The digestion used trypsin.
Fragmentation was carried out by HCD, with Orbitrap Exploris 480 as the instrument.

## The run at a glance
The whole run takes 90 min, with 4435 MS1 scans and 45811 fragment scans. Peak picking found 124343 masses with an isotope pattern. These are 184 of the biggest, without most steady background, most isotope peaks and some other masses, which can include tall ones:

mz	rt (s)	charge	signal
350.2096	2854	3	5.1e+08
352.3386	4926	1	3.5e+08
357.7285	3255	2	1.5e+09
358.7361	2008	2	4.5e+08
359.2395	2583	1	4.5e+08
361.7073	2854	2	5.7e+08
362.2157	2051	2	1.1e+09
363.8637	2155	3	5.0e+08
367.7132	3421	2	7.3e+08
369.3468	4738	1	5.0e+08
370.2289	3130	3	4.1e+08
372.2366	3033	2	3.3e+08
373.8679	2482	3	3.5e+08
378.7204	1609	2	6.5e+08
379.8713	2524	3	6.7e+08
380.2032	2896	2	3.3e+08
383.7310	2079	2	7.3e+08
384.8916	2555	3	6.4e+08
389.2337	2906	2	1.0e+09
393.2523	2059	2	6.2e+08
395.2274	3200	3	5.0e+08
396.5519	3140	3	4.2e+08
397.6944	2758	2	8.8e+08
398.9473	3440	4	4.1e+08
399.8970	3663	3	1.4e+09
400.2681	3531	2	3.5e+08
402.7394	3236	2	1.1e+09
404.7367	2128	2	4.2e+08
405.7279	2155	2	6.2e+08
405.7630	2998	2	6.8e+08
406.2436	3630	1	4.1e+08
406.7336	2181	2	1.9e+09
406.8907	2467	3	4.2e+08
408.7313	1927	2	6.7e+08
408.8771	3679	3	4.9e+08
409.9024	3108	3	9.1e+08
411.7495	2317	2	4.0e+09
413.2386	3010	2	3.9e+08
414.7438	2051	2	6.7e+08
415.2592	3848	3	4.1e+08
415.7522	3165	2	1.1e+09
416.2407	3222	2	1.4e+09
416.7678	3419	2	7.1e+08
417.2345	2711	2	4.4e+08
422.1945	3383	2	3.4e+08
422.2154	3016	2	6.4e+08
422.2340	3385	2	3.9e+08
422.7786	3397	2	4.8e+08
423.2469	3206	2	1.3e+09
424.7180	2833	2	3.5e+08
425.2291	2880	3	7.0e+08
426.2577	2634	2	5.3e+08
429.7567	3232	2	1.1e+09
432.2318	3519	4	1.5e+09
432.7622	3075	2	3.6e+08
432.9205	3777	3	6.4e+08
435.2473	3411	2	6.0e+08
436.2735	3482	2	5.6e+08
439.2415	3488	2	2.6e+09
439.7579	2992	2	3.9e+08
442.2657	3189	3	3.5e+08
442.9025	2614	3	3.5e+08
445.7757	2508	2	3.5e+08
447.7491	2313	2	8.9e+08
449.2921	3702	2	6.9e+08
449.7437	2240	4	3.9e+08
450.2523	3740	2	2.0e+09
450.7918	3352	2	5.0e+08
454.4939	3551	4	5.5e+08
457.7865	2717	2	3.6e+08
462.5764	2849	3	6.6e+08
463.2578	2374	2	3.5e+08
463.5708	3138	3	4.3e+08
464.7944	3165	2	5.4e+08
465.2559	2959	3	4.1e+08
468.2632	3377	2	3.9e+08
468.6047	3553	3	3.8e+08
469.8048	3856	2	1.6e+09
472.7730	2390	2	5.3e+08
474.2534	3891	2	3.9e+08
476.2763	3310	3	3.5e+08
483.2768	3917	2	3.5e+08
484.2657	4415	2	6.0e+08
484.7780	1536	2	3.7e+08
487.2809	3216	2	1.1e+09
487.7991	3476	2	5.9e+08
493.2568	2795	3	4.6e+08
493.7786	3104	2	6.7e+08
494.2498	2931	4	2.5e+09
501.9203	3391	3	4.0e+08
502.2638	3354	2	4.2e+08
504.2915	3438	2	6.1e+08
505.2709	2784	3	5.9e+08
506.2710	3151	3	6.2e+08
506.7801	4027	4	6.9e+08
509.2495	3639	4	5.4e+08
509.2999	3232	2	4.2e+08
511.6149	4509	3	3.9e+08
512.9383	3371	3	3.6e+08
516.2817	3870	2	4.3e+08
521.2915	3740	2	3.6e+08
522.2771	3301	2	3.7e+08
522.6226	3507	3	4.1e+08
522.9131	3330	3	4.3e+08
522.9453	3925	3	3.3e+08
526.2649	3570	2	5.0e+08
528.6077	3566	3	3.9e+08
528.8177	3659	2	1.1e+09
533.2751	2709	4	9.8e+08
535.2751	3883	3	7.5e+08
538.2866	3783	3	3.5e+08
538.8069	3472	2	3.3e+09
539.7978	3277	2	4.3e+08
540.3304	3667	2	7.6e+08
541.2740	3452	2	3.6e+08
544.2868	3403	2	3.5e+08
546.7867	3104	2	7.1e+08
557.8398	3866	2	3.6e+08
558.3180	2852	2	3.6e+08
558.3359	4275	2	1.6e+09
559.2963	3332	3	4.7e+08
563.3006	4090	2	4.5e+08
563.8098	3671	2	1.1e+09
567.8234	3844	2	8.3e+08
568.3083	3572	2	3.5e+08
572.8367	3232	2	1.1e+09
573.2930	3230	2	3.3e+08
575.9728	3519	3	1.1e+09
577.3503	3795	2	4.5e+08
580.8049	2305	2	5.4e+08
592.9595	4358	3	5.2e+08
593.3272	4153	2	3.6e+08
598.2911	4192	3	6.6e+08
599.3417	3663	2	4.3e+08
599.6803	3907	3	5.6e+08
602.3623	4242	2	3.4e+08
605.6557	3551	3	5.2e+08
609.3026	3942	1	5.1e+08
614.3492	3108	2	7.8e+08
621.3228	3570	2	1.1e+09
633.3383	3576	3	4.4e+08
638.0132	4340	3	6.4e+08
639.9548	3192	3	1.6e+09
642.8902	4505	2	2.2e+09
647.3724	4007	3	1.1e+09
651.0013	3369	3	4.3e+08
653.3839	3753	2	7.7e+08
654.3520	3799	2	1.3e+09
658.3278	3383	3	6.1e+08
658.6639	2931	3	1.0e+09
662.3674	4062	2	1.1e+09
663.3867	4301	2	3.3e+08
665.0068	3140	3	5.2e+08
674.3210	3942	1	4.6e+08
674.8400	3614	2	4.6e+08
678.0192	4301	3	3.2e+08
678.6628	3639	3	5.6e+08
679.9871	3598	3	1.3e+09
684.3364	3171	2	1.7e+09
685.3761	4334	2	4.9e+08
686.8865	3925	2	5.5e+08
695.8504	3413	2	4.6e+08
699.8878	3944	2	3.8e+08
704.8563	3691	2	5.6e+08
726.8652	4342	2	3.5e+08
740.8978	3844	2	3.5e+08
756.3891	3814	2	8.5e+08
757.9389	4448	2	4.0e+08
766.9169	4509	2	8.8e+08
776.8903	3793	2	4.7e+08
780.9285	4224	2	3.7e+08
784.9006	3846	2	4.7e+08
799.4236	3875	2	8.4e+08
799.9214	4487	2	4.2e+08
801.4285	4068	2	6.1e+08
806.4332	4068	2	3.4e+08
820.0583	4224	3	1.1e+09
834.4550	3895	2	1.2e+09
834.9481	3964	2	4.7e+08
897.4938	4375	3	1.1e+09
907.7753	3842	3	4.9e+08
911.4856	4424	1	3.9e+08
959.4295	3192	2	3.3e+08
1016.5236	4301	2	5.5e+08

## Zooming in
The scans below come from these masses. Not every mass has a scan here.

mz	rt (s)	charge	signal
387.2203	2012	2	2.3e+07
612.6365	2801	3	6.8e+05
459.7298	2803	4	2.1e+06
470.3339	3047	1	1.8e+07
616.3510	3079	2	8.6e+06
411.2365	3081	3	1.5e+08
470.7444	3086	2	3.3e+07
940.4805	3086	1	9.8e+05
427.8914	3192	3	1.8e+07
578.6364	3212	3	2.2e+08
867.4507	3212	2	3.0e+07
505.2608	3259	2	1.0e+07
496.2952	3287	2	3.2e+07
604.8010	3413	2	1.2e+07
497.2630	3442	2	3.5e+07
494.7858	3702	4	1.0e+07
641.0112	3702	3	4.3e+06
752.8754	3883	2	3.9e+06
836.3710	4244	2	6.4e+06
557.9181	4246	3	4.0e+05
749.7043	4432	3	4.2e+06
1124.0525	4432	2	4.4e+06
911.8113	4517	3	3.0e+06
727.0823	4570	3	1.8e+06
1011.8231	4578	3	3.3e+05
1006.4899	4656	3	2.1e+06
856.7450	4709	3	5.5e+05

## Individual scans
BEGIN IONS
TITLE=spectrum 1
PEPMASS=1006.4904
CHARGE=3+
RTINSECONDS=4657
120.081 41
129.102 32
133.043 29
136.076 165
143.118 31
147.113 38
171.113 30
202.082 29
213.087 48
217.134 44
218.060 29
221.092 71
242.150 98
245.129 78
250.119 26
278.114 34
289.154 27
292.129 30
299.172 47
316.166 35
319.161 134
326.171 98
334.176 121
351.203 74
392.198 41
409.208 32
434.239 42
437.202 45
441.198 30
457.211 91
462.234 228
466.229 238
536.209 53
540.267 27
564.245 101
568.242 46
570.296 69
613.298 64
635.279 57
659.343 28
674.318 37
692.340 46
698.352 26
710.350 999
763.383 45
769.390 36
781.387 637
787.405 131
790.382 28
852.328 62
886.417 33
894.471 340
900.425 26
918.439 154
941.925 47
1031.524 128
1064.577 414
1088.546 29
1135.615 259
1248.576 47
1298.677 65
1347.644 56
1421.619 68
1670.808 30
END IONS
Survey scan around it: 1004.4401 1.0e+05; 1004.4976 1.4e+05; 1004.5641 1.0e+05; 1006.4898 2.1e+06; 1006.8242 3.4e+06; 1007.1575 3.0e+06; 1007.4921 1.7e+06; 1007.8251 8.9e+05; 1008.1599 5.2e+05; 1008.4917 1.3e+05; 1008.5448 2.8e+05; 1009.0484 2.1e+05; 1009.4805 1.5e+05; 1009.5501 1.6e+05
Likeliest peptide: YGIQPDIMIGC(+57.02)VGGGSNYAGLIAPFFGDK
Estimated confidence: very high
Annotated peaks:
  120.081 imm F
  129.102 y1-18
  133.043 imm C(cam)
  136.076 imm Y
  143.118 int(GI-28)
  147.113 y1
  171.113 int(GI)
  202.082 int(SN)
  213.087 int(PD)
  217.134 int(PF-28)
  218.060 int(GC(+57.02))
  221.092 b2
  242.150 int(IQ)
  245.129 int(PF)
  250.119 int(NY-28)
  278.114 int(NY)
  292.129 int(YAG)
  299.172 int(GIQ)
  316.166 b3-18
  319.161 y3
  326.171 int(PDI)
  334.176 b3
  392.198 int(PFF)
  434.239 a4
  457.211 int(PDIM)
  462.234 b4
  466.229 y4
  564.245 int(PFFGD)
  570.296 int(PDIMI)
  613.298 y5
  674.318 b6
  692.340 y6-18
  698.352 y13-17^2+
  710.350 y6
  763.383 y7-18
  769.390 b7-18
  781.387 y7
  787.405 b7
  894.471 y8
  900.425 b8-18
  918.439 b8
  1031.524 b9
  1064.577 y10
  1088.546 b10
  1135.615 y11
  1248.576 b11
  1298.677 y12
  1347.644 b12
  1670.808 y17

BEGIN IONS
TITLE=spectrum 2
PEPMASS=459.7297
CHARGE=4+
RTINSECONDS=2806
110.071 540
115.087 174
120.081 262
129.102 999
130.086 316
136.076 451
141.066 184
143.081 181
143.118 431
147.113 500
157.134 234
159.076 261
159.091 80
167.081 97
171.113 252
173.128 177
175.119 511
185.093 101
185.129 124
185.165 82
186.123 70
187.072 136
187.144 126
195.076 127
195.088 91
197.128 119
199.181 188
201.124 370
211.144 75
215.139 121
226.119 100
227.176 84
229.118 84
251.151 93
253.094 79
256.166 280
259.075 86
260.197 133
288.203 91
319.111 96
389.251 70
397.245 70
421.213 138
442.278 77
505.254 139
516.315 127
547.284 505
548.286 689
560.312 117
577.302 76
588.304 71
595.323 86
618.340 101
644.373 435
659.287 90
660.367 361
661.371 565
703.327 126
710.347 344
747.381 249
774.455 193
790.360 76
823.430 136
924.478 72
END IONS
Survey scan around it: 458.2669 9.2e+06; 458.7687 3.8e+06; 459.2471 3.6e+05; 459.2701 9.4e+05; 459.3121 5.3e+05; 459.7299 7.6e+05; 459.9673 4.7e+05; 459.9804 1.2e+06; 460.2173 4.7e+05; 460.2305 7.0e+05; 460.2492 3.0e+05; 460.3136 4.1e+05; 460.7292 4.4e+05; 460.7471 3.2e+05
Likeliest peptide: GELHM(+15.99)VGATTLDEYRK
Estimated confidence: high
Annotated peaks:
  110.071 imm H
  129.102 y1-18
  130.086 y1-17
  136.076 imm Y
  147.113 y1
  159.076 a2
  187.072 b2
  577.302 y10^2+
  595.323 y4
  710.347 y5
  747.381 b8-64
  823.430 y6
  924.478 y7

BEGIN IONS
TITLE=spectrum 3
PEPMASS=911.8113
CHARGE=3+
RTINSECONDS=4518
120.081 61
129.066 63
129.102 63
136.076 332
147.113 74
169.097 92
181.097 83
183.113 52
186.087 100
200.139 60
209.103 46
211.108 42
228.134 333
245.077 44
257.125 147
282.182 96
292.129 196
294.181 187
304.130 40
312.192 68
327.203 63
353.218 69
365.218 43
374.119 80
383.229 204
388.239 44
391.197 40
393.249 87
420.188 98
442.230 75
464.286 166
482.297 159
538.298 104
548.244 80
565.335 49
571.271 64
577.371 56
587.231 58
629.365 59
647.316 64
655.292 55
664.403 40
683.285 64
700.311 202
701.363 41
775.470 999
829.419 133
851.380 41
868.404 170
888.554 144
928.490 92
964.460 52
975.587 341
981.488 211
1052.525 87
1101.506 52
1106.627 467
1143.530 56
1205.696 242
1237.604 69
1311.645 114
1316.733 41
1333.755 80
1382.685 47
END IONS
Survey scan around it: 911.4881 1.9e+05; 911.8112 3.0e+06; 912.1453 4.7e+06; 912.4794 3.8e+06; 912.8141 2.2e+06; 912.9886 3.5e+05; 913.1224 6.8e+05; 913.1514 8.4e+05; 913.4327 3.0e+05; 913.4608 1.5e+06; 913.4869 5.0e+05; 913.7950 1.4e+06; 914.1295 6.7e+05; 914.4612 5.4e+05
Likeliest peptide: LNVDEEPAIAGQYQVMSIPTLAVFK
Estimated confidence: very high
Annotated peaks:
  120.081 imm F
  129.066 int(AG)
  129.102 y1-18
  136.076 imm Y
  147.113 y1
  169.097 int(PA)
  186.087 int(GQ)
  200.139 a2
  211.108 b2-17
  228.134 b2
  245.077 int(DE)
  257.125 int(AGQ)
  282.182 int(PAI)
  292.129 int(QY)
  294.181 y2
  312.192 int(IPT)
  327.203 b3
  353.218 int(PAIA)
  374.119 int(DEE)
  383.229 int(PTLA)
  388.239 y7^2+
  391.197 int(YQV)
  393.249 y3
  420.188 int(QYQ)
  442.230 b4
  464.286 y4
  482.297 int(PTLAV)
  538.298 int(PAIAGQ)
  571.271 b5
  577.371 y5
  629.365 int(PTLAVF)
  683.285 b6-17
  700.311 b6
  775.470 y7
  851.380 b8-17
  868.404 b8
  888.554 y8
  964.460 b9-17
  975.587 y9
  981.488 b9
  1052.525 b10
  1106.627 y10
  1205.696 y11
  1237.604 b12
  1316.733 y12-17
  1333.755 y12

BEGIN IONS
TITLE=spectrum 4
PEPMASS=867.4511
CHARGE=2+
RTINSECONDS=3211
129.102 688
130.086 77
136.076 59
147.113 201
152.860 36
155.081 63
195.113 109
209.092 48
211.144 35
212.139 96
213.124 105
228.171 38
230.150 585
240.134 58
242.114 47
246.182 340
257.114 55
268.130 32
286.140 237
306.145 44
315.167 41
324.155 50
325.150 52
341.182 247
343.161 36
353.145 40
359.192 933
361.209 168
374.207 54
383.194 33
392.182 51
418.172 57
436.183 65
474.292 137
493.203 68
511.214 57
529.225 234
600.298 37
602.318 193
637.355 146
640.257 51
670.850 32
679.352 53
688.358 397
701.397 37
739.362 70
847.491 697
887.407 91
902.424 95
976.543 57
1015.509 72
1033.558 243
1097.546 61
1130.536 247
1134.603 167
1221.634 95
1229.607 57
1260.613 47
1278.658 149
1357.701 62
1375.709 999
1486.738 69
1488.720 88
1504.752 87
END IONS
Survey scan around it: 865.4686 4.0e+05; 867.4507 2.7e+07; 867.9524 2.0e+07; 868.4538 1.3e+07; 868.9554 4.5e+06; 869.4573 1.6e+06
Likeliest peptide: TKEPGSTGEPLYLDVK
Estimated confidence: very high
Annotated peaks:
  129.102 y1-18
  130.086 y1-17
  136.076 imm Y
  147.113 y1
  155.081 int(PG)
  211.144 int(PL)
  212.139 b2-18
  213.124 b2-17
  228.171 y2-18
  230.150 b2
  242.114 int(PGS)
  246.182 y2
  341.182 b3-18
  343.161 int(PGST)
  359.192 b3
  361.209 y3
  374.207 int(PLY)
  392.182 int(YLD)
  474.292 y4
  529.225 int(PGSTGE)
  600.298 b6
  602.318 y11-18^2+
  637.355 y5
  679.352 y13-18^2+
  688.358 y13^2+
  847.491 y7
  887.407 b9
  976.543 y8
  1033.558 y9
  1097.546 b11
  1134.603 y10
  1221.634 y11
  1260.613 b12
  1278.658 y12
  1357.701 y13-18
  1375.709 y13
  1486.738 y14-18
  1488.720 b14
  1504.752 y14

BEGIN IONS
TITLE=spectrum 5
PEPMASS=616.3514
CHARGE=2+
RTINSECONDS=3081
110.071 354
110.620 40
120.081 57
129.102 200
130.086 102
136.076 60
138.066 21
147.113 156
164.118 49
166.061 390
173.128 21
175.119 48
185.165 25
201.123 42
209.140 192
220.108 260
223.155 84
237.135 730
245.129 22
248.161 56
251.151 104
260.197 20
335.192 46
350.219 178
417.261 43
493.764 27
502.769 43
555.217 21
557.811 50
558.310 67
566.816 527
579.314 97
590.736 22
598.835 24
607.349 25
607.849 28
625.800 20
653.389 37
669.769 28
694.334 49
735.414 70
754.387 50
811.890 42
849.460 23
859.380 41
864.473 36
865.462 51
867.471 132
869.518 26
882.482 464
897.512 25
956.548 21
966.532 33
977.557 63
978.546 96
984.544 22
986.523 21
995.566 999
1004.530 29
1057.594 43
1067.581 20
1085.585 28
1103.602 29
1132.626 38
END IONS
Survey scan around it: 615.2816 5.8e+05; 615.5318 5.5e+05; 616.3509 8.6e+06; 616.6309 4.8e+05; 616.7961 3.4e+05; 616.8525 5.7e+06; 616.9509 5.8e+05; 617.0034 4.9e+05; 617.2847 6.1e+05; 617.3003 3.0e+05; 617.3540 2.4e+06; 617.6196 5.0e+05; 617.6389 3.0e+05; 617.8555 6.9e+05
Likeliest peptide: VHLFRPFSTK
Estimated confidence: very high
Annotated peaks:
  110.071 imm H
  120.081 imm F
  129.102 y1-18
  130.086 y1-17
  147.113 y1
  209.140 a2
  223.155 int(HL-28)
  237.135 b2
  245.129 int(PF)
  248.161 y2
  251.151 int(HL)
  335.192 y3
  350.219 b3
  417.261 int(LFR)
  557.811 y9-18^2+
  558.310 y9-18^2+ isotope
  566.816 y9^2+
  579.314 y5
  607.349 precursor-18^2+
  607.849 precursor-18^2+ isotope
  653.389 b5
  735.414 y6
  864.473 y7-18
  865.462 y7-17
  869.518 a7
  882.482 y7
  897.512 b7
  956.548 a8
  966.532 b8-18
  977.557 y8-18
  978.546 y8-17
  984.544 b8
  995.566 y8
  1057.594 a9
  1067.581 b9-18
  1085.585 b9
  1132.626 y9

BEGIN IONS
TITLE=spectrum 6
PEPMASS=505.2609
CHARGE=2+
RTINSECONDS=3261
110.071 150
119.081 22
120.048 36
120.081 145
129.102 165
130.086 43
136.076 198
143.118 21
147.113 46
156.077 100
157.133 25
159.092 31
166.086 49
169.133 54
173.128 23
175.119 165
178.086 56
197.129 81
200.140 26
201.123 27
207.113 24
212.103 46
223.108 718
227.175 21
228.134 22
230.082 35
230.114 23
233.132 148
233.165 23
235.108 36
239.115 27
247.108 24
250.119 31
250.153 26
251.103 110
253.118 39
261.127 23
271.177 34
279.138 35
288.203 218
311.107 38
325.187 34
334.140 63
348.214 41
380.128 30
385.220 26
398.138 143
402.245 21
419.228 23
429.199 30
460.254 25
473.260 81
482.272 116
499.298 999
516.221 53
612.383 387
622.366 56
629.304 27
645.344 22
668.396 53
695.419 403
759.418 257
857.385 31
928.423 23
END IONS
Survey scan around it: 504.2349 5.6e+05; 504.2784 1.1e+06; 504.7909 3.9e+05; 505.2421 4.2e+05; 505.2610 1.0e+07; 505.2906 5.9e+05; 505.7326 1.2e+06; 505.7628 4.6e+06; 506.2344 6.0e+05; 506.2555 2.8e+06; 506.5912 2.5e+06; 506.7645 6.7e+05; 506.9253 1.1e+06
Likeliest peptide: SYM(+15.99)IPNIR
Estimated confidence: very high
Annotated peaks:
  136.076 imm Y
  175.119 y1
  200.140 int(NI-28)
  212.103 int(PN)
  223.108 a2
  228.134 int(NI)
  233.132 int(M(+15.99)I-28)
  250.153 y4^2+
  251.103 b2
  261.127 int(M(+15.99)I)
  271.177 y2-17
  288.203 y2
  311.107 int(YM(+15.99))
  325.187 int(IPN)
  334.140 b3-64
  380.128 b3-18
  385.220 y3-17
  398.138 b3
  402.245 y3
  473.260 precursor-64^2+
  482.272 y4-17
  499.298 y4
  612.383 y5
  695.419 y6-64
  759.418 y6

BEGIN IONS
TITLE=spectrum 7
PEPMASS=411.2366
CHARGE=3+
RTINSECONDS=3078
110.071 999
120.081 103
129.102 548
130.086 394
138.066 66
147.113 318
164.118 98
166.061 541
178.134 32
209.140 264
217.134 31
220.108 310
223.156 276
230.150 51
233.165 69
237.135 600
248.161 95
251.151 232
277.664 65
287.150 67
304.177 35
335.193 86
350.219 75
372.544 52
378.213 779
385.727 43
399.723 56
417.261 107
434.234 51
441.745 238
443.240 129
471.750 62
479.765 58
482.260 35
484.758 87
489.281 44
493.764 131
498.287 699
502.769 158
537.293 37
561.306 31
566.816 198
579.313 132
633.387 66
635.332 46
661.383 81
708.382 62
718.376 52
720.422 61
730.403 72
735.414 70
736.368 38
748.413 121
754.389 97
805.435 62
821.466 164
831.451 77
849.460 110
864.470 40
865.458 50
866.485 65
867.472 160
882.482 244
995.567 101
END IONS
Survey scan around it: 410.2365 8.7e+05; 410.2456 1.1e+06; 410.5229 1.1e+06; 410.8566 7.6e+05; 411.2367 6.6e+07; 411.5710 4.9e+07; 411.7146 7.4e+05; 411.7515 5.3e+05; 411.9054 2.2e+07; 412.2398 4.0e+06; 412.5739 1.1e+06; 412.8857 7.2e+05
The same neutral mass as scan 5, in a different charge state and at about the same time. Recurring here: that scan's y1, y2, y3, y5, y6, y7, y8 and y9^2+.
Likeliest peptide: VHLFRPFSTK
Estimated confidence: very high
Annotated peaks:
  110.071 imm H
  120.081 imm F
  129.102 y1-18
  130.086 y1-17
  147.113 y1
  209.140 a2
  223.156 int(HL-28)
  230.150 y2-18
  237.135 b2
  248.161 y2
  251.151 int(HL)
  304.177 int(FR)
  335.193 y3
  350.219 b3
  378.213 y9^3+
  417.261 int(LFR)
  441.745 y7^2+
  482.260 y4
  489.281 y8-18^2+
  498.287 y8^2+
  561.306 y5-18
  566.816 y9^2+
  579.313 y5
  735.414 y6
  864.470 y7-18
  865.458 y7-17
  882.482 y7
  995.567 y8

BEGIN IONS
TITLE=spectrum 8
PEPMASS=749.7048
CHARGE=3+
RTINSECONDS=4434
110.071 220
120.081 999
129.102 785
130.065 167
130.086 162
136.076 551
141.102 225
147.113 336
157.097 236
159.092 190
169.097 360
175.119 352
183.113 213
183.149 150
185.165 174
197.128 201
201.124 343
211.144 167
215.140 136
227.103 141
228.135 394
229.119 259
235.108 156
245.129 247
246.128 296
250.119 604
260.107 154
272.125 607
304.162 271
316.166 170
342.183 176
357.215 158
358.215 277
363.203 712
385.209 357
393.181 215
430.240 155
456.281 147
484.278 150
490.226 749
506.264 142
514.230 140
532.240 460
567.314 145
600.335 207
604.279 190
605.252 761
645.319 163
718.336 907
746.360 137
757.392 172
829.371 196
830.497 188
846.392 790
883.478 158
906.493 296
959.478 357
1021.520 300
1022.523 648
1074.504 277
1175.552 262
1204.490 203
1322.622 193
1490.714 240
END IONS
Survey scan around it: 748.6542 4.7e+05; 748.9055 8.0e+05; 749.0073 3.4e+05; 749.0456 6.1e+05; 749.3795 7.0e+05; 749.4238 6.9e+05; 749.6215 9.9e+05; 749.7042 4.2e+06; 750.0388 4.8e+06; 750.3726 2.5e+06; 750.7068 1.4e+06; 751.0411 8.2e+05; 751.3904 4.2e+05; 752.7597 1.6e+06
Likeliest peptide: GVDLVC(+57.02)IPAFTDIQIDGEER
Estimated confidence: very high
Annotated peaks:
  120.081 imm F
  129.102 a2
  141.102 int(PA-28)
  157.097 b2
  169.097 int(PA)
  175.119 y1
  183.149 int(IP-28)
  201.124 int(DL-28)
  211.144 int(IP)
  229.119 int(DL)
  260.107 int(VC(+57.02))
  272.125 b3
  304.162 y2
  316.166 int(PAF)
  357.215 a4
  385.209 b4
  456.281 a5
  484.278 b5
  490.226 y4
  532.240 int(PAFTD)
  605.252 y5
  718.336 y6
  757.392 b7
  829.371 y7-17
  846.392 y7
  959.478 y8
  1074.504 y9
  1175.552 y10
  1322.622 y11
  1490.714 y13

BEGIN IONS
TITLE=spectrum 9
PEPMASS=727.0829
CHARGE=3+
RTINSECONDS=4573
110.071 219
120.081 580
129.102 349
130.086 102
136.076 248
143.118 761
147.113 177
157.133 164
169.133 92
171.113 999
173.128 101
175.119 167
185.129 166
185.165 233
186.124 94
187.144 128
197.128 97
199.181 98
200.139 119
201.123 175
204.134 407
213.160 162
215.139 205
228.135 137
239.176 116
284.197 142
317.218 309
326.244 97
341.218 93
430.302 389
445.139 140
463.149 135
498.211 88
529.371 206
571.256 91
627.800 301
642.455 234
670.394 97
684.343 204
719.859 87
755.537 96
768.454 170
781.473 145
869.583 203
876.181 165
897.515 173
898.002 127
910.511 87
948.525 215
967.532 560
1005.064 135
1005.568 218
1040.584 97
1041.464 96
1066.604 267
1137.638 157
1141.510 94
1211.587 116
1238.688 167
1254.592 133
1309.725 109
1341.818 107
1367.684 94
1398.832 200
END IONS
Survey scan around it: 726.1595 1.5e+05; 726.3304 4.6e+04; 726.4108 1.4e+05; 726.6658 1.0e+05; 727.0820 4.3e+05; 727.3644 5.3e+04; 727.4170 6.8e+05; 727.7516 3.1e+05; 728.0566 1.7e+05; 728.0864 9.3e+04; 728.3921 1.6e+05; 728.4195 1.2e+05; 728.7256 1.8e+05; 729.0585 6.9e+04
Likeliest peptide: VALTGMAHGPEFVNILVLLGK
Estimated confidence: very high
Annotated peaks:
  110.071 imm H
  120.081 imm F
  129.102 y1-18
  130.086 y1-17
  143.118 a2
  147.113 y1
  157.133 int(AL-28)
  171.113 b2
  185.129 int(AL)
  185.165 int(LV-28)
  186.124 y2-18
  187.144 int(LT-28)
  197.128 int(LT-18)
  200.139 int(NI-28)
  204.134 y2
  213.160 int(LV)
  215.139 int(LT)
  228.135 int(NI)
  284.197 b3
  317.218 y3
  326.244 int(ILV)
  341.218 int(NIL)
  430.302 y4
  529.371 y5
  642.455 y6
  755.537 y7
  768.454 y14^2+
  869.583 y8
  898.002 y17^2+
  948.525 y18^2+
  1005.064 y19^2+
  1005.568 y19^2+ isotope
  1040.584 y20^2+
  1211.587 b12
  1341.818 y12
  1398.832 y13

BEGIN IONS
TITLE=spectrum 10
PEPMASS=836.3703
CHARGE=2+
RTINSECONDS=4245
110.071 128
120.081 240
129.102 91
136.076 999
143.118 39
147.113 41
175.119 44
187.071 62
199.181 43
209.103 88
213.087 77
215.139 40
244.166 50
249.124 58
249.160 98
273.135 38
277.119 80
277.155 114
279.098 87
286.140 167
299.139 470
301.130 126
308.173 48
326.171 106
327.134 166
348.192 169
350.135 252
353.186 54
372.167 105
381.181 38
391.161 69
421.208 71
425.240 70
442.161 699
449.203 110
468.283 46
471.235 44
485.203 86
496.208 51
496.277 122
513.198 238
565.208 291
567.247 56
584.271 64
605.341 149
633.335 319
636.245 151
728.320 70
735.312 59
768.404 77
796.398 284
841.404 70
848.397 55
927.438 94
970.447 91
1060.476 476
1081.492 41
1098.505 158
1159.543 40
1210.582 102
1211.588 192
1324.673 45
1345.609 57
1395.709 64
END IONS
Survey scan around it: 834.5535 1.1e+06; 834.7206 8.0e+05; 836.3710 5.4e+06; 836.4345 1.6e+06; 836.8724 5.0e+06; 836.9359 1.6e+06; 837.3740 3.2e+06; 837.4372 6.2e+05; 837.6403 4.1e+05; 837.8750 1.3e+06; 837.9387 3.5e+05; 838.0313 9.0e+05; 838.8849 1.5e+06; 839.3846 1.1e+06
Likeliest peptide: YYDAVPDIVAHYMD
Estimated confidence: very high
Annotated peaks:
  110.071 imm H
  136.076 imm Y
  187.071 int(DA)
  209.103 int(AH)
  213.087 int(PD)
  273.135 int(HY-28)
  279.098 int(YD)
  286.140 int(DAV)
  299.139 a2
  301.130 int(HY)
  308.173 int(VAH)
  326.171 int(PDI)
  327.134 b2
  350.135 int(YDA)
  372.167 int(AHY)
  425.240 int(VPDI)
  442.161 b3
  449.203 int(YDAV)
  471.235 int(VAHY)
  485.203 a4
  496.277 int(PDIVA)
  513.198 b4
  565.208 y4
  633.335 int(PDIVAH)
  636.245 y5
  735.312 y6
  848.397 y7
  1060.476 y9
  1159.543 y10
  1345.609 y12

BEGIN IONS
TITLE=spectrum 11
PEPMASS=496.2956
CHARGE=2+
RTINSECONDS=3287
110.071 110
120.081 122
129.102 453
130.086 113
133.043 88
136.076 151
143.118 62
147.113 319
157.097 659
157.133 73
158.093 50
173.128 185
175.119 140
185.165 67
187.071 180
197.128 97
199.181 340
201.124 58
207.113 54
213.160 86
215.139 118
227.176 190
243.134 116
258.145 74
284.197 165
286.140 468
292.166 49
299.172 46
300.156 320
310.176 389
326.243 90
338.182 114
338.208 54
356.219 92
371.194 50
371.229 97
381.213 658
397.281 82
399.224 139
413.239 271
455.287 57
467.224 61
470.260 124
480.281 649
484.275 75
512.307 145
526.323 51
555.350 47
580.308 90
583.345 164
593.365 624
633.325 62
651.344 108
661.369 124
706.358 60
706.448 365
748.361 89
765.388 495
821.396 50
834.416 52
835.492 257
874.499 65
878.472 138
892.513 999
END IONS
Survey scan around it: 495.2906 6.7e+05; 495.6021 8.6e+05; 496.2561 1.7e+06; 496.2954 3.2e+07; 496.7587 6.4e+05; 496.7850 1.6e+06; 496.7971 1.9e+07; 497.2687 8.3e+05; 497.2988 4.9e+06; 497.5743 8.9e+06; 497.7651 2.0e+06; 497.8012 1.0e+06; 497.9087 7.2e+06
Likeliest peptide: VGEIIVAYK
Estimated confidence: very high
Annotated peaks:
  129.102 a2
  130.086 y1-17
  136.076 imm Y
  147.113 y1
  157.097 b2
  185.165 int(IV-28)
  187.071 int(GE)
  199.181 int(II-28)
  213.160 int(IV)
  215.139 int(EI-28)
  227.176 int(II)
  243.134 int(EI)
  258.145 a3
  284.197 int(IVA)
  286.140 b3
  292.166 y2-18
  300.156 int(GEI)
  310.176 y2
  326.243 int(IIV)
  338.208 int(EII-18)
  356.219 int(EII)
  371.229 a4
  381.213 y3
  397.281 int(IIVA)
  399.224 b4
  413.239 int(GEII)
  455.287 int(EIIV)
  480.281 y4
  512.307 b5
  593.365 y5
  706.448 y6
  835.492 y7
  874.499 y8-18
  892.513 y8

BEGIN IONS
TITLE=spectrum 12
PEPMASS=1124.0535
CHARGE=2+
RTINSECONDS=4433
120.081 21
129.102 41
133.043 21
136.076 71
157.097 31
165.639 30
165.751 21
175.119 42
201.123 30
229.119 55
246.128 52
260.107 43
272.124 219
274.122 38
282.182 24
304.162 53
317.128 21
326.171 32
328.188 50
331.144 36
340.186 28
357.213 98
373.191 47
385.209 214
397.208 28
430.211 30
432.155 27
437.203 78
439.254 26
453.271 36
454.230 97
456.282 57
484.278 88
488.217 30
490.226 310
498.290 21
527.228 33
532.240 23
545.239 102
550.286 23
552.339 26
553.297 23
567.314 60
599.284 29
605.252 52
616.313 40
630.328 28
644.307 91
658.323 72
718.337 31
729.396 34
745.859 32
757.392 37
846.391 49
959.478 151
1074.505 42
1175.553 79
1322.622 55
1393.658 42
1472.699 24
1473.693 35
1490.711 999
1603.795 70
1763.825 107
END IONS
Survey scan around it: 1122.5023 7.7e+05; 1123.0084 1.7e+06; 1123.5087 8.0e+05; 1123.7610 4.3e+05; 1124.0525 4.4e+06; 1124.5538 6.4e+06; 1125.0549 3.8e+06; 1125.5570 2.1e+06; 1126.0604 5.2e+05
The same neutral mass as scan 8, in a different charge state and at about the same time. Shared peaks include that scan's y5, y6, y7, y8, y9, y10, y11 and y13.
Likeliest peptide: GVDLVC(+57.02)IPAFTDIQIDGEER
Estimated confidence: very high
Annotated peaks:
  120.081 imm F
  129.102 a2
  133.043 imm C(cam)
  157.097 b2
  175.119 y1
  201.123 int(DL-28)
  229.119 int(DL)
  246.128 int(C(+57.02)I-28)
  260.107 int(VC(+57.02))
  272.124 b3
  274.122 int(C(+57.02)I)
  282.182 int(IPA)
  304.162 y2
  328.188 int(VDL)
  357.213 a4
  373.191 int(LVC(+57.02))
  385.209 b4
  456.282 a5
  484.278 b5
  488.217 int(DLVC(+57.02))
  490.226 y4
  532.240 int(PAFTD)
  605.252 y5
  616.313 a6
  644.307 b6
  718.337 y6
  729.396 a7
  745.859 y13^2+
  757.392 b7
  846.391 y7
  959.478 y8
  1074.505 y9
  1175.553 y10
  1322.622 y11
  1393.658 y12
  1472.699 y13-18
  1473.693 y13-17
  1490.711 y13
  1603.795 y14
  1763.825 y15

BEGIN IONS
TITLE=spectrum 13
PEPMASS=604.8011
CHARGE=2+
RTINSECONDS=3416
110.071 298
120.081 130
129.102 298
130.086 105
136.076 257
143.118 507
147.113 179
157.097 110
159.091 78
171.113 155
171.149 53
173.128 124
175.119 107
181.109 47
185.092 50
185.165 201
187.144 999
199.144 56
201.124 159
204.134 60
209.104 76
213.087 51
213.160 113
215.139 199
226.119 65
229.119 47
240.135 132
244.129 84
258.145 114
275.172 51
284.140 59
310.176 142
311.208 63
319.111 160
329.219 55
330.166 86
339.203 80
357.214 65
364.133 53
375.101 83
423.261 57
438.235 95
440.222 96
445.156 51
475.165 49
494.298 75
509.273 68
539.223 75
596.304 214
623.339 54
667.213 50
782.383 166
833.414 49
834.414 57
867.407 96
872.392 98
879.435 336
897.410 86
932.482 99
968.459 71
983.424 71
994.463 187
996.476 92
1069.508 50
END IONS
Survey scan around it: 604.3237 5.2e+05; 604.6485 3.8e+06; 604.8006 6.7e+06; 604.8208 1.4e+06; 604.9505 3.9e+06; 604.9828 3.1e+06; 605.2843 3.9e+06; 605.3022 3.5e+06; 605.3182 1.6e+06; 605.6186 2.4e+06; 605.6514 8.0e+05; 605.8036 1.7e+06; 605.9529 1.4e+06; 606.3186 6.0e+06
Likeliest peptide: TIDPWSAYQK
Estimated confidence: very high
Annotated peaks:
  129.102 y1-18
  130.086 y1-17
  136.076 imm Y
  147.113 y1
  159.091 imm W
  187.144 a2
  215.139 b2
  258.145 y2-17
  275.172 y2
  330.166 b3
  438.235 y3
  440.222 y7^2+
  509.273 y4
  596.304 y5
  782.383 y6
  879.435 y7
  994.463 y8

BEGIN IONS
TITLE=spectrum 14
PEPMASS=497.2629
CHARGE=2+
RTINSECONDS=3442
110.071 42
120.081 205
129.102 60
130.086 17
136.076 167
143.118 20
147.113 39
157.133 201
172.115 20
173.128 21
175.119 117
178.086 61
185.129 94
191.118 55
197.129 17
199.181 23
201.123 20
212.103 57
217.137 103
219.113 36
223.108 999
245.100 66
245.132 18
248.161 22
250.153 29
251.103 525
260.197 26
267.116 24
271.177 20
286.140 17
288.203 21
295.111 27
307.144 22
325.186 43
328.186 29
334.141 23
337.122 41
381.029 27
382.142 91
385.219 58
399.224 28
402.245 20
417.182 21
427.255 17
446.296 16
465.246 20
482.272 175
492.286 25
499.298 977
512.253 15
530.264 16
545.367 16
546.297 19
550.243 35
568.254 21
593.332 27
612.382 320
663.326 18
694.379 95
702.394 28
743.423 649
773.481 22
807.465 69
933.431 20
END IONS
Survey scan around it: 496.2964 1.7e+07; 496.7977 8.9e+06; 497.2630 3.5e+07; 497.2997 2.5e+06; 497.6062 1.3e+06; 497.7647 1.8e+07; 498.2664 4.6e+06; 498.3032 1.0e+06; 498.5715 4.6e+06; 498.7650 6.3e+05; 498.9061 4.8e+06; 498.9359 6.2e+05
Against scan 6, the neutral mass is about 16.00 Da lighter. Shared peaks include scan 6's b2, y1, y2, y3, y4, y4^2+ and y5. Moved by the same mass: scan 6's b3 to 382.142, y6 to 743.423.
Likeliest peptide: SYMIPNIR
Estimated confidence: very high
Annotated peaks:
  136.076 imm Y
  175.119 y1
  212.103 int(PN)
  217.137 int(MI-28)
  223.108 a2
  245.132 int(MI)
  250.153 y4^2+
  251.103 b2
  267.116 int(YM-28)
  271.177 y2-17
  288.203 y2
  295.111 int(YM)
  325.186 int(IPN)
  382.142 b3
  385.219 y3-17
  402.245 y3
  482.272 y4-17
  499.298 y4
  612.382 y5
  743.423 y6

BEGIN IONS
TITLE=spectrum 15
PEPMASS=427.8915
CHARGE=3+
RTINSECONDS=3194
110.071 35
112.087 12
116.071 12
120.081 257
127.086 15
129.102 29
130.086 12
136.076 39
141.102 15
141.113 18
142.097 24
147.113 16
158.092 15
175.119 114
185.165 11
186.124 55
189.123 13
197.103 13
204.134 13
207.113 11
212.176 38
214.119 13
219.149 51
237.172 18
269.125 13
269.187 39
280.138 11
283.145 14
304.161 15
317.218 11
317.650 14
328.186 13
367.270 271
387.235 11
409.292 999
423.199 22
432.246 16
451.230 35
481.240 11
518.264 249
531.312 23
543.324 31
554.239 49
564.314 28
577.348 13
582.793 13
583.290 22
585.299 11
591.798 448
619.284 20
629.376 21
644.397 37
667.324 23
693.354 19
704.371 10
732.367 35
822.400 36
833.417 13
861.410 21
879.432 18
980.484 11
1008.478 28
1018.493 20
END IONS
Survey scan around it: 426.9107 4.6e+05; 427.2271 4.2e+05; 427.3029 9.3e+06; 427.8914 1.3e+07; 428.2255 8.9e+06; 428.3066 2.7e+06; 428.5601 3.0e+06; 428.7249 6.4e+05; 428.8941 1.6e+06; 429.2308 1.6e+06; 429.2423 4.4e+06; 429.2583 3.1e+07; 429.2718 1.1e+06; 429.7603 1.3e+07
Likeliest peptide: VFGREELFER
Estimated confidence: very high
Annotated peaks:
  112.087 imm R-17
  120.081 imm F
  158.092 y1-17
  175.119 y1
  219.149 a2
  451.230 y3
  481.240 b8-17^2+
  518.264 y8^2+
  564.314 y4
  582.793 y9-18^2+
  583.290 y9-17^2+
  591.798 y9^2+
  693.354 y5
  822.400 y6
  1018.493 y8-17

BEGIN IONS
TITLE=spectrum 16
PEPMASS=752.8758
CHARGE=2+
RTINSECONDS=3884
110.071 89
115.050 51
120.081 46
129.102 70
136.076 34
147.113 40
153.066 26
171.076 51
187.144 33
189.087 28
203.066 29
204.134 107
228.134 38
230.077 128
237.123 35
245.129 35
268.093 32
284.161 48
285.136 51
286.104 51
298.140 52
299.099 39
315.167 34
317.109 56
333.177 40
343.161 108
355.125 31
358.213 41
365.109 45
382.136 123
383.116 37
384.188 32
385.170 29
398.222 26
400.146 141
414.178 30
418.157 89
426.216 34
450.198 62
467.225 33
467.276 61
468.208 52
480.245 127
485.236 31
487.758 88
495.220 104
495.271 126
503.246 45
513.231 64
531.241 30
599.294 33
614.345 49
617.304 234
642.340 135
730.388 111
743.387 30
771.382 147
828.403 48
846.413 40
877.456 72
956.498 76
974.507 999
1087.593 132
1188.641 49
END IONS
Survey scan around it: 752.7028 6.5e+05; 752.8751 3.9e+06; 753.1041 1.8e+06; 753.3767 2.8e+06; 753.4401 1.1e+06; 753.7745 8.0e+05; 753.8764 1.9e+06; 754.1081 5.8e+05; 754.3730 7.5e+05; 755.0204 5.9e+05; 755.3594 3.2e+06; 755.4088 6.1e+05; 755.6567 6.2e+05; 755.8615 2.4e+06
Likeliest peptide: GGDSTLPFLHFEGK
Estimated confidence: very high
Annotated peaks:
  110.071 imm H
  115.050 b2
  120.081 imm F
  129.102 y1-18
  147.113 y1
  171.076 int(ST-18)
  189.087 int(ST)
  203.066 int(DS)
  204.134 y2
  230.077 b3
  245.129 int(PF)
  285.136 int(HF)
  299.099 b4-18
  315.167 y3-18
  317.109 b4
  333.177 y3
  358.213 int(LPF)
  400.146 b5-18
  414.178 int(HFE)
  418.157 b5
  480.245 y4
  487.758 y8^2+
  495.271 int(PFLH)
  503.246 a6
  513.231 b6-18
  531.241 b6
  599.294 y5-18
  617.304 y5
  642.340 int(PFLHF)
  730.388 y6
  771.382 int(PFLHFE)
  877.456 y7
  956.498 y8-18
  974.507 y8
  1087.593 y9
  1188.641 y10

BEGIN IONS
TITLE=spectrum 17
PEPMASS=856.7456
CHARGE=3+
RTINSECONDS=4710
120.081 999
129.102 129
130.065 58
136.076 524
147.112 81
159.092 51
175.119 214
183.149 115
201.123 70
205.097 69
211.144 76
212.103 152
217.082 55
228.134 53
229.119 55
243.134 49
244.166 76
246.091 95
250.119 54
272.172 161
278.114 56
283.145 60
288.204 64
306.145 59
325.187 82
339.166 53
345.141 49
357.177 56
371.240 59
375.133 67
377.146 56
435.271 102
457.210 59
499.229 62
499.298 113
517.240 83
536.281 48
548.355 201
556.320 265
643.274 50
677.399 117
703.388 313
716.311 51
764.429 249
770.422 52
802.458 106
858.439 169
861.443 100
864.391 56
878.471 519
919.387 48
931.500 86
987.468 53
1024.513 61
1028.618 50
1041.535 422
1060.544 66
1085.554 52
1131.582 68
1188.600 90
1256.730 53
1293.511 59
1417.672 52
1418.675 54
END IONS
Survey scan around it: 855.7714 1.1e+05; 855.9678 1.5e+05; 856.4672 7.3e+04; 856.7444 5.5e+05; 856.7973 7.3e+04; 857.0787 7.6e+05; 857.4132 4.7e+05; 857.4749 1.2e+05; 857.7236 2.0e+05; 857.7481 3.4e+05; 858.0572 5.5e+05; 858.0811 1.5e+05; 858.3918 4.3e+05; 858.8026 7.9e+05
Likeliest peptide: FGTPNPLNYFDNFYNSELFLR
Estimated confidence: very high
Annotated peaks:
  120.081 imm F
  136.076 imm Y
  175.119 y1
  183.149 int(PL-28)
  205.097 b2
  211.144 int(PL)
  212.103 int(PN)
  217.082 int(SE)
  228.134 int(LN)
  243.134 int(EL)
  250.119 int(NY-28)
  278.114 int(NY)
  288.204 y2
  306.145 b3
  325.187 int(NPL)
  377.146 int(FDN)
  435.271 y3
  499.229 b5-18
  517.240 b5
  536.281 int(PNPLN)
  548.355 y4
  677.399 y5
  764.429 y6
  861.443 y7-17
  878.471 y7
  1024.513 y8-17
  1041.535 y8
  1188.600 y9
  1417.672 y11
  1418.675 y11 isotope

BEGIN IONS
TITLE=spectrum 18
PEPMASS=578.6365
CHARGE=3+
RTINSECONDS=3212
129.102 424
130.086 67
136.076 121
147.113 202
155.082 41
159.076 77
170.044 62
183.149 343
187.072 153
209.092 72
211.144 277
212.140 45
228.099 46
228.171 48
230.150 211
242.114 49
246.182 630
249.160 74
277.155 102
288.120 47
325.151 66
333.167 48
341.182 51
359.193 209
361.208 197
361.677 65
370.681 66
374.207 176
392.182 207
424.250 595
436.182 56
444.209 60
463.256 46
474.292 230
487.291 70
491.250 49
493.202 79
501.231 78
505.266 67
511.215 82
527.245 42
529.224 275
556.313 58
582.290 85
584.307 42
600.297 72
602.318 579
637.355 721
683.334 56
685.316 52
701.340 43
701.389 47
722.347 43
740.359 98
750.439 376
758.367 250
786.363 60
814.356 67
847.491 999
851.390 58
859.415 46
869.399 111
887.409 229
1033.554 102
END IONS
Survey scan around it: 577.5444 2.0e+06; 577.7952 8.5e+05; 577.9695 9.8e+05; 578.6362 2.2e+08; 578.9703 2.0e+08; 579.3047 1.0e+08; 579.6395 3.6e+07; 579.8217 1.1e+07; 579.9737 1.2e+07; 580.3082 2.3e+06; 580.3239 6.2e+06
The same neutral mass as scan 4, at another charge and at about the same time. Shared peaks include that scan's b9, y1, y2, y3, y4, y5, y7 and y9.
Likeliest peptide: TKEPGSTGEPLYLDVK
Estimated confidence: very high
Annotated peaks:
  129.102 y1-18
  130.086 y1-17
  136.076 imm Y
  147.113 y1
  155.082 int(PG)
  159.076 int(TG)
  183.149 int(PL-28)
  187.072 int(GE)
  211.144 int(PL)
  212.140 b2-18
  228.171 y2-18
  230.150 b2
  242.114 int(PGS)
  246.182 y2
  249.160 int(LY-28)
  277.155 int(LY)
  288.120 int(TGE)
  341.182 b3-18
  359.193 b3
  361.208 y3
  370.681 b8-18^2+
  374.207 int(PLY)
  392.182 int(YLD)
  424.250 y7^2+
  444.209 b9^2+
  474.292 y4
  487.291 int(PLYL)
  491.250 int(YLDV)
  505.266 int(LYLD)
  529.224 int(PGSTGE)
  582.290 b6-18
  600.297 b6
  602.318 y11-18^2+
  637.355 y5
  683.334 b7-18
  701.340 b7
  701.389 int(PLYLDV)
  740.359 b8-18
  750.439 y6
  758.367 b8
  847.491 y7
  859.415 a9
  869.399 b9-18
  887.409 b9
  1033.554 y9

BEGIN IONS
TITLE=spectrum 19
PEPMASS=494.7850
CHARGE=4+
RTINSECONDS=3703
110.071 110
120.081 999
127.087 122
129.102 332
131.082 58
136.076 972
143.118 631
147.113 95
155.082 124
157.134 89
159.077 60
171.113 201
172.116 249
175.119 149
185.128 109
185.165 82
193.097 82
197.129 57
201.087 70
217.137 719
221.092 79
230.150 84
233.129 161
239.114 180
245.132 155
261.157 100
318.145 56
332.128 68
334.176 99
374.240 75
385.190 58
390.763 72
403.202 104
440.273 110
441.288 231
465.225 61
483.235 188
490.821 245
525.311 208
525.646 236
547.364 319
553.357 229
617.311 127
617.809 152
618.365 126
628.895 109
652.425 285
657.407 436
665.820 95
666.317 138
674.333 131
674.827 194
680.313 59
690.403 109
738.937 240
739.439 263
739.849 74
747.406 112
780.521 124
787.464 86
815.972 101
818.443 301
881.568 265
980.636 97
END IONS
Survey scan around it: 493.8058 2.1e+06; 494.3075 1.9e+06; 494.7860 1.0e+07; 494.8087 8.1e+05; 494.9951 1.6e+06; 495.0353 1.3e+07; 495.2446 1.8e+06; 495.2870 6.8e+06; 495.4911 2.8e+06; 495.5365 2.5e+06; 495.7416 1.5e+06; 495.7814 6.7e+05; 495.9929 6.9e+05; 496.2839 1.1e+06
Likeliest peptide: MITGPYGYLVTKVLHRK
Estimated confidence: very high
Annotated peaks:
  110.071 imm H
  127.087 int(GP-28)
  129.102 y1-18
  131.082 int(TG-28)
  136.076 imm Y
  147.113 y1
  155.082 int(GP)
  159.077 int(TG)
  193.097 int(YG-28)
  217.137 a2
  221.092 int(YG)
  230.150 int(TK)
  245.132 b2
  318.145 int(GPY)
  334.176 int(GYL)
  385.190 b4-18
  390.763 y6^2+
  403.202 b4
  440.273 y3
  441.288 y7^2+
  490.821 y8^2+
  525.311 y13^3+
  525.646 y13^3+ isotope
  547.364 y9^2+
  553.357 y4
  628.895 y10^2+
  652.425 y5
  657.407 y11^2+
  738.937 y12^2+
  739.439 y12^2+ isotope
  780.521 y6
  787.464 y13^2+
  815.972 y14^2+
  881.568 y7
  980.636 y8
Likely also present: GIAEMLLNK, 2+, precursor 494.78. Ions: b2 171.113, y2 261.157, y3 374.240, y5 618.365, y6 747.406, y7 818.443

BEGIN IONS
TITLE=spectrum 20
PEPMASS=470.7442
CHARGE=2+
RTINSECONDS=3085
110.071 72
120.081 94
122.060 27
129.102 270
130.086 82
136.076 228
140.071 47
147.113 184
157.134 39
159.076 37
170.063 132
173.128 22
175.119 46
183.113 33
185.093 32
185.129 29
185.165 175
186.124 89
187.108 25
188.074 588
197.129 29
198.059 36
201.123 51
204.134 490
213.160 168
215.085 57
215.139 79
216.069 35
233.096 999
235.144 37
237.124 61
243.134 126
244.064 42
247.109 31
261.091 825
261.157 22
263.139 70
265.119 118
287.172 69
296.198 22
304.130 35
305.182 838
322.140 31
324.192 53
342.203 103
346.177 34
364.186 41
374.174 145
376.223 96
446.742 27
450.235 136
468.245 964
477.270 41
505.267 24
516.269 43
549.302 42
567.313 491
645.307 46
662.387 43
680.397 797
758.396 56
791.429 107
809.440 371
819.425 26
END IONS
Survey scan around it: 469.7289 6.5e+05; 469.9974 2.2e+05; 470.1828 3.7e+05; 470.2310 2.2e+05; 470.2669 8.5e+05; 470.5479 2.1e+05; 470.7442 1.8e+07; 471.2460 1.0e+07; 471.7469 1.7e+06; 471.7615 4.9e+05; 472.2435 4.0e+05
Likeliest peptide: MELVYTGK
Estimated confidence: very high
Annotated peaks:
  129.102 y1-18
  130.086 y1-17
  136.076 imm Y
  147.113 y1
  159.076 int(TG)
  185.165 int(LV-28)
  186.124 y2-18
  187.108 y2-17
  204.134 y2
  213.160 int(LV)
  215.139 int(EL-28)
  233.096 a2
  235.144 int(VY-28)
  237.124 int(YT-28)
  243.134 int(EL)
  247.109 int(YT-18)
  261.091 b2
  263.139 int(VY)
  265.119 int(YT)
  287.172 y3-18
  304.130 int(YTG-18)
  305.182 y3
  322.140 int(YTG)
  324.192 int(ELV-18)
  342.203 int(ELV)
  346.177 a3
  364.186 int(VYT)
  374.174 b3
  376.223 int(LVY)
  450.235 y4-18
  468.245 y4
  477.270 int(LVYT)
  505.267 int(ELVY)
  549.302 y5-18
  567.313 y5
  662.387 y6-18
  680.397 y6
  791.429 y7-18
  809.440 y7

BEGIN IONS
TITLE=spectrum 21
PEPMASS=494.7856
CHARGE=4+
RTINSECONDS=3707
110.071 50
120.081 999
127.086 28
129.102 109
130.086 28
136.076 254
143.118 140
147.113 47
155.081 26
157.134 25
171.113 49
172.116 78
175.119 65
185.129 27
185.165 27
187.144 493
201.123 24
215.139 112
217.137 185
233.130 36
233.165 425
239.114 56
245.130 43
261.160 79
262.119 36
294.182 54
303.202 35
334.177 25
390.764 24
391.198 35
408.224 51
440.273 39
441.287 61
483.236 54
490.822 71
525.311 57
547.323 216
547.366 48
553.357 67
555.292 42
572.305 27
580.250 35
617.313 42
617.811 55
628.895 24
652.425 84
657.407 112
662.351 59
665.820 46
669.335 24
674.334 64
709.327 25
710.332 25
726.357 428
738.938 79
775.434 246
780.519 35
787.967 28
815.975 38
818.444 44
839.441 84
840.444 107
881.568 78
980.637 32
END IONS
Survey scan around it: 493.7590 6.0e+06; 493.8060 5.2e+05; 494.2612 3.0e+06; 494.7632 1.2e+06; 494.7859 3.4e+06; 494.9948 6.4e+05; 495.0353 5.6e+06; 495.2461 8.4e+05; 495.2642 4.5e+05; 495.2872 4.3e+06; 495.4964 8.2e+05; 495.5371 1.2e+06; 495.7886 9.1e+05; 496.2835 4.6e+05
The same precursor as scan 19 and at about the same time. Shared peaks include scan 19's y8, y8^2+, y9^2+, y10^2+, y11^2+, y12^2+, y13^3+ and y14^2+.
Likeliest peptide: MITGPYGYLVTKVLHRK
Estimated confidence: very high
Annotated peaks:
  110.071 imm H
  129.102 y1-18
  130.086 y1-17
  136.076 imm Y
  147.113 y1
  217.137 a2
  245.130 b2
  334.177 int(GYL)
  390.764 y6^2+
  440.273 y3
  441.287 y7^2+
  490.822 y8^2+
  525.311 y13^3+
  547.366 y9^2+
  553.357 y4
  628.895 y10^2+
  652.425 y5
  657.407 y11^2+
  738.938 y12^2+
  780.519 y6
  815.975 y14^2+
  881.568 y7
  980.637 y8

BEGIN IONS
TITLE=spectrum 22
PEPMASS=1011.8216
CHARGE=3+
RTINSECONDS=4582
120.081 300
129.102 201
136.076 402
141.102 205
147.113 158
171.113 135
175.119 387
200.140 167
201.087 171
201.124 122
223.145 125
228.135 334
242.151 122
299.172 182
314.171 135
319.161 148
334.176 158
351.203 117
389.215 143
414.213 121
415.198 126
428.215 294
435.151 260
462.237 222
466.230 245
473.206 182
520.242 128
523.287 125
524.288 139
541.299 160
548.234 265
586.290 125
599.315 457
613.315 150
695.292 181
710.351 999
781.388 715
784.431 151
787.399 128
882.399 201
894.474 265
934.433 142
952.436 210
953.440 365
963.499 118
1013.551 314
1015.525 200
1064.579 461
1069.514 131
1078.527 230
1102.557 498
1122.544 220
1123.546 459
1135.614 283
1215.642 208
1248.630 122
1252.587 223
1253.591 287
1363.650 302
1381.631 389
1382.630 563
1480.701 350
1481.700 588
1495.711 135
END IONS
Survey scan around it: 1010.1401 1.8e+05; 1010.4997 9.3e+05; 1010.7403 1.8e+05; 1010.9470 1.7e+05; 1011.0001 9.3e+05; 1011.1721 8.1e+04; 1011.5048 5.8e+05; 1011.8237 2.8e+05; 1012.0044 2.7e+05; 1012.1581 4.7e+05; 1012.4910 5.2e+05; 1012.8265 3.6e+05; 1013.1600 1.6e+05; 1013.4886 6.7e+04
Relative to scan 1, this peptide measures about 15.99 Da heavier. Shared peaks include that scan's y1, y3, y4, y6, y7, y8, y10 and y11. Moved by the same mass: scan 1's b8 to 934.433, b12 to 1363.650.
Likeliest peptide: YGIQPDIM(+15.99)IGC(+57.02)VGGGSNYAGLIAPFFGDK
Estimated confidence: high
Annotated peaks:
  120.081 imm F
  129.102 y1-18
  136.076 imm Y
  147.113 y1
  242.151 int(AGL)
  299.172 int(GIQ)
  319.161 y3
  334.176 b3
  462.237 b4
  466.230 y4
  473.206 int(PDIM(+15.99))
  586.290 int(PDIM(+15.99)I)
  710.351 y6
  781.388 y7
  787.399 b7
  894.474 y8
  934.433 b8
  1064.579 y10
  1135.614 y11
  1363.650 b12
Likely also present: EALNIVEEGIATFEDVDR, 2+, precursor 1010.50. Ions: y1 175.119, b2 201.087, b3 314.171, y3 389.215, b4 428.215, b5 541.299, y8 952.436, y10 1122.544

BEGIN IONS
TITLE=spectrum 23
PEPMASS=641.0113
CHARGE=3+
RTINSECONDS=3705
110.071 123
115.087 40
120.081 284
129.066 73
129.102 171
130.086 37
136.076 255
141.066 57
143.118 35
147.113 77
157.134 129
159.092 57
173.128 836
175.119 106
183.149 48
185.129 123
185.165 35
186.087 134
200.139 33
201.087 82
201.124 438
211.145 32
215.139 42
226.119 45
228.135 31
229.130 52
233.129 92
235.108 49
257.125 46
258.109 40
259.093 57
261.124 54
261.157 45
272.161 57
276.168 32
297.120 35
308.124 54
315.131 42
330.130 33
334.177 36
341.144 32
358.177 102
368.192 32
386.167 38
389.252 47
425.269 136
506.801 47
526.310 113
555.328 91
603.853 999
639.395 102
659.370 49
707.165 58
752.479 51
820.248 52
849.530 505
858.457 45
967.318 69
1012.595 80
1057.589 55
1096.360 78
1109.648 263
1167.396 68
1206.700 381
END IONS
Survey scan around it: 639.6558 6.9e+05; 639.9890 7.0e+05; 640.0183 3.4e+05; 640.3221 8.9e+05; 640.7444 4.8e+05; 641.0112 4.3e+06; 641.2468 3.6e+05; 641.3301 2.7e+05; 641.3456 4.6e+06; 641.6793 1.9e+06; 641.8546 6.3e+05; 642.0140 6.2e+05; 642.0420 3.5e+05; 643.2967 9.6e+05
Likeliest peptide: SLAGGAEEPPYPILHITR
Estimated confidence: very high
Annotated peaks:
  110.071 imm H
  129.066 int(AG)
  136.076 imm Y
  157.134 int(LA-28)
  173.128 a2
  175.119 y1
  183.149 int(PI-28)
  185.129 int(LA)
  186.087 int(AGG)
  201.087 int(AE)
  201.124 b2
  211.145 int(PI)
  215.139 int(IT)
  233.129 int(PY-28)
  257.125 int(AGGA)
  258.109 int(GAE)
  259.093 int(EE)
  261.124 int(PY)
  272.161 b3
  276.168 y2
  315.131 int(GGAE)
  330.130 int(AEE)
  358.177 int(PPY)
  368.192 b5-18
  389.252 y3
  425.269 y7^2+
  506.801 y8^2+
  526.310 y4
  555.328 y9^2+
  603.853 y10^2+
  639.395 y5
  659.370 y11-18^2+
  752.479 y6
  849.530 y7
  1012.595 y8
  1109.648 y9
  1206.700 y10

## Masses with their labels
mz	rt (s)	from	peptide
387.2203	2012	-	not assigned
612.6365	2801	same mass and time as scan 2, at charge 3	GELHM(+15.99)VGATTLDEYRK
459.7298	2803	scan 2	GELHM(+15.99)VGATTLDEYRK
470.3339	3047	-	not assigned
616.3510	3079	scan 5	VHLFRPFSTK
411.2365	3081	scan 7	VHLFRPFSTK
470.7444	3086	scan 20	MELVYTGK
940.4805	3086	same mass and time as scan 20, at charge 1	MELVYTGK
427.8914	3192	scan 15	VFGREELFER
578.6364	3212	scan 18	TKEPGSTGEPLYLDVK
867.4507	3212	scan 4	TKEPGSTGEPLYLDVK
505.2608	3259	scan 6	SYM(+15.99)IPNIR
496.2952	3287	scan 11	VGEIIVAYK
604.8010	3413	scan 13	TIDPWSAYQK
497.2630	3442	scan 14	SYMIPNIR
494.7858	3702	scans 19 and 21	MITGPYGYLVTKVLHRK
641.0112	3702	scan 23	SLAGGAEEPPYPILHITR
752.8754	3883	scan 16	GGDSTLPFLHFEGK
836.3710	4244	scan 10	YYDAVPDIVAHYMD
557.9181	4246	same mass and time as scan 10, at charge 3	YYDAVPDIVAHYMD
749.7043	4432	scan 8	GVDLVC(+57.02)IPAFTDIQIDGEER
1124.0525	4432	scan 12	GVDLVC(+57.02)IPAFTDIQIDGEER
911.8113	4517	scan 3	LNVDEEPAIAGQYQVMSIPTLAVFK
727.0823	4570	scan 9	VALTGMAHGPEFVNILVLLGK
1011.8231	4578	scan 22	YGIQPDIM(+15.99)IGC(+57.02)VGGGSNYAGLIAPFFGDK
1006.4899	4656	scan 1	YGIQPDIMIGC(+57.02)VGGGSNYAGLIAPFFGDK
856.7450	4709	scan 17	FGTPNPLNYFDNFYNSELFLR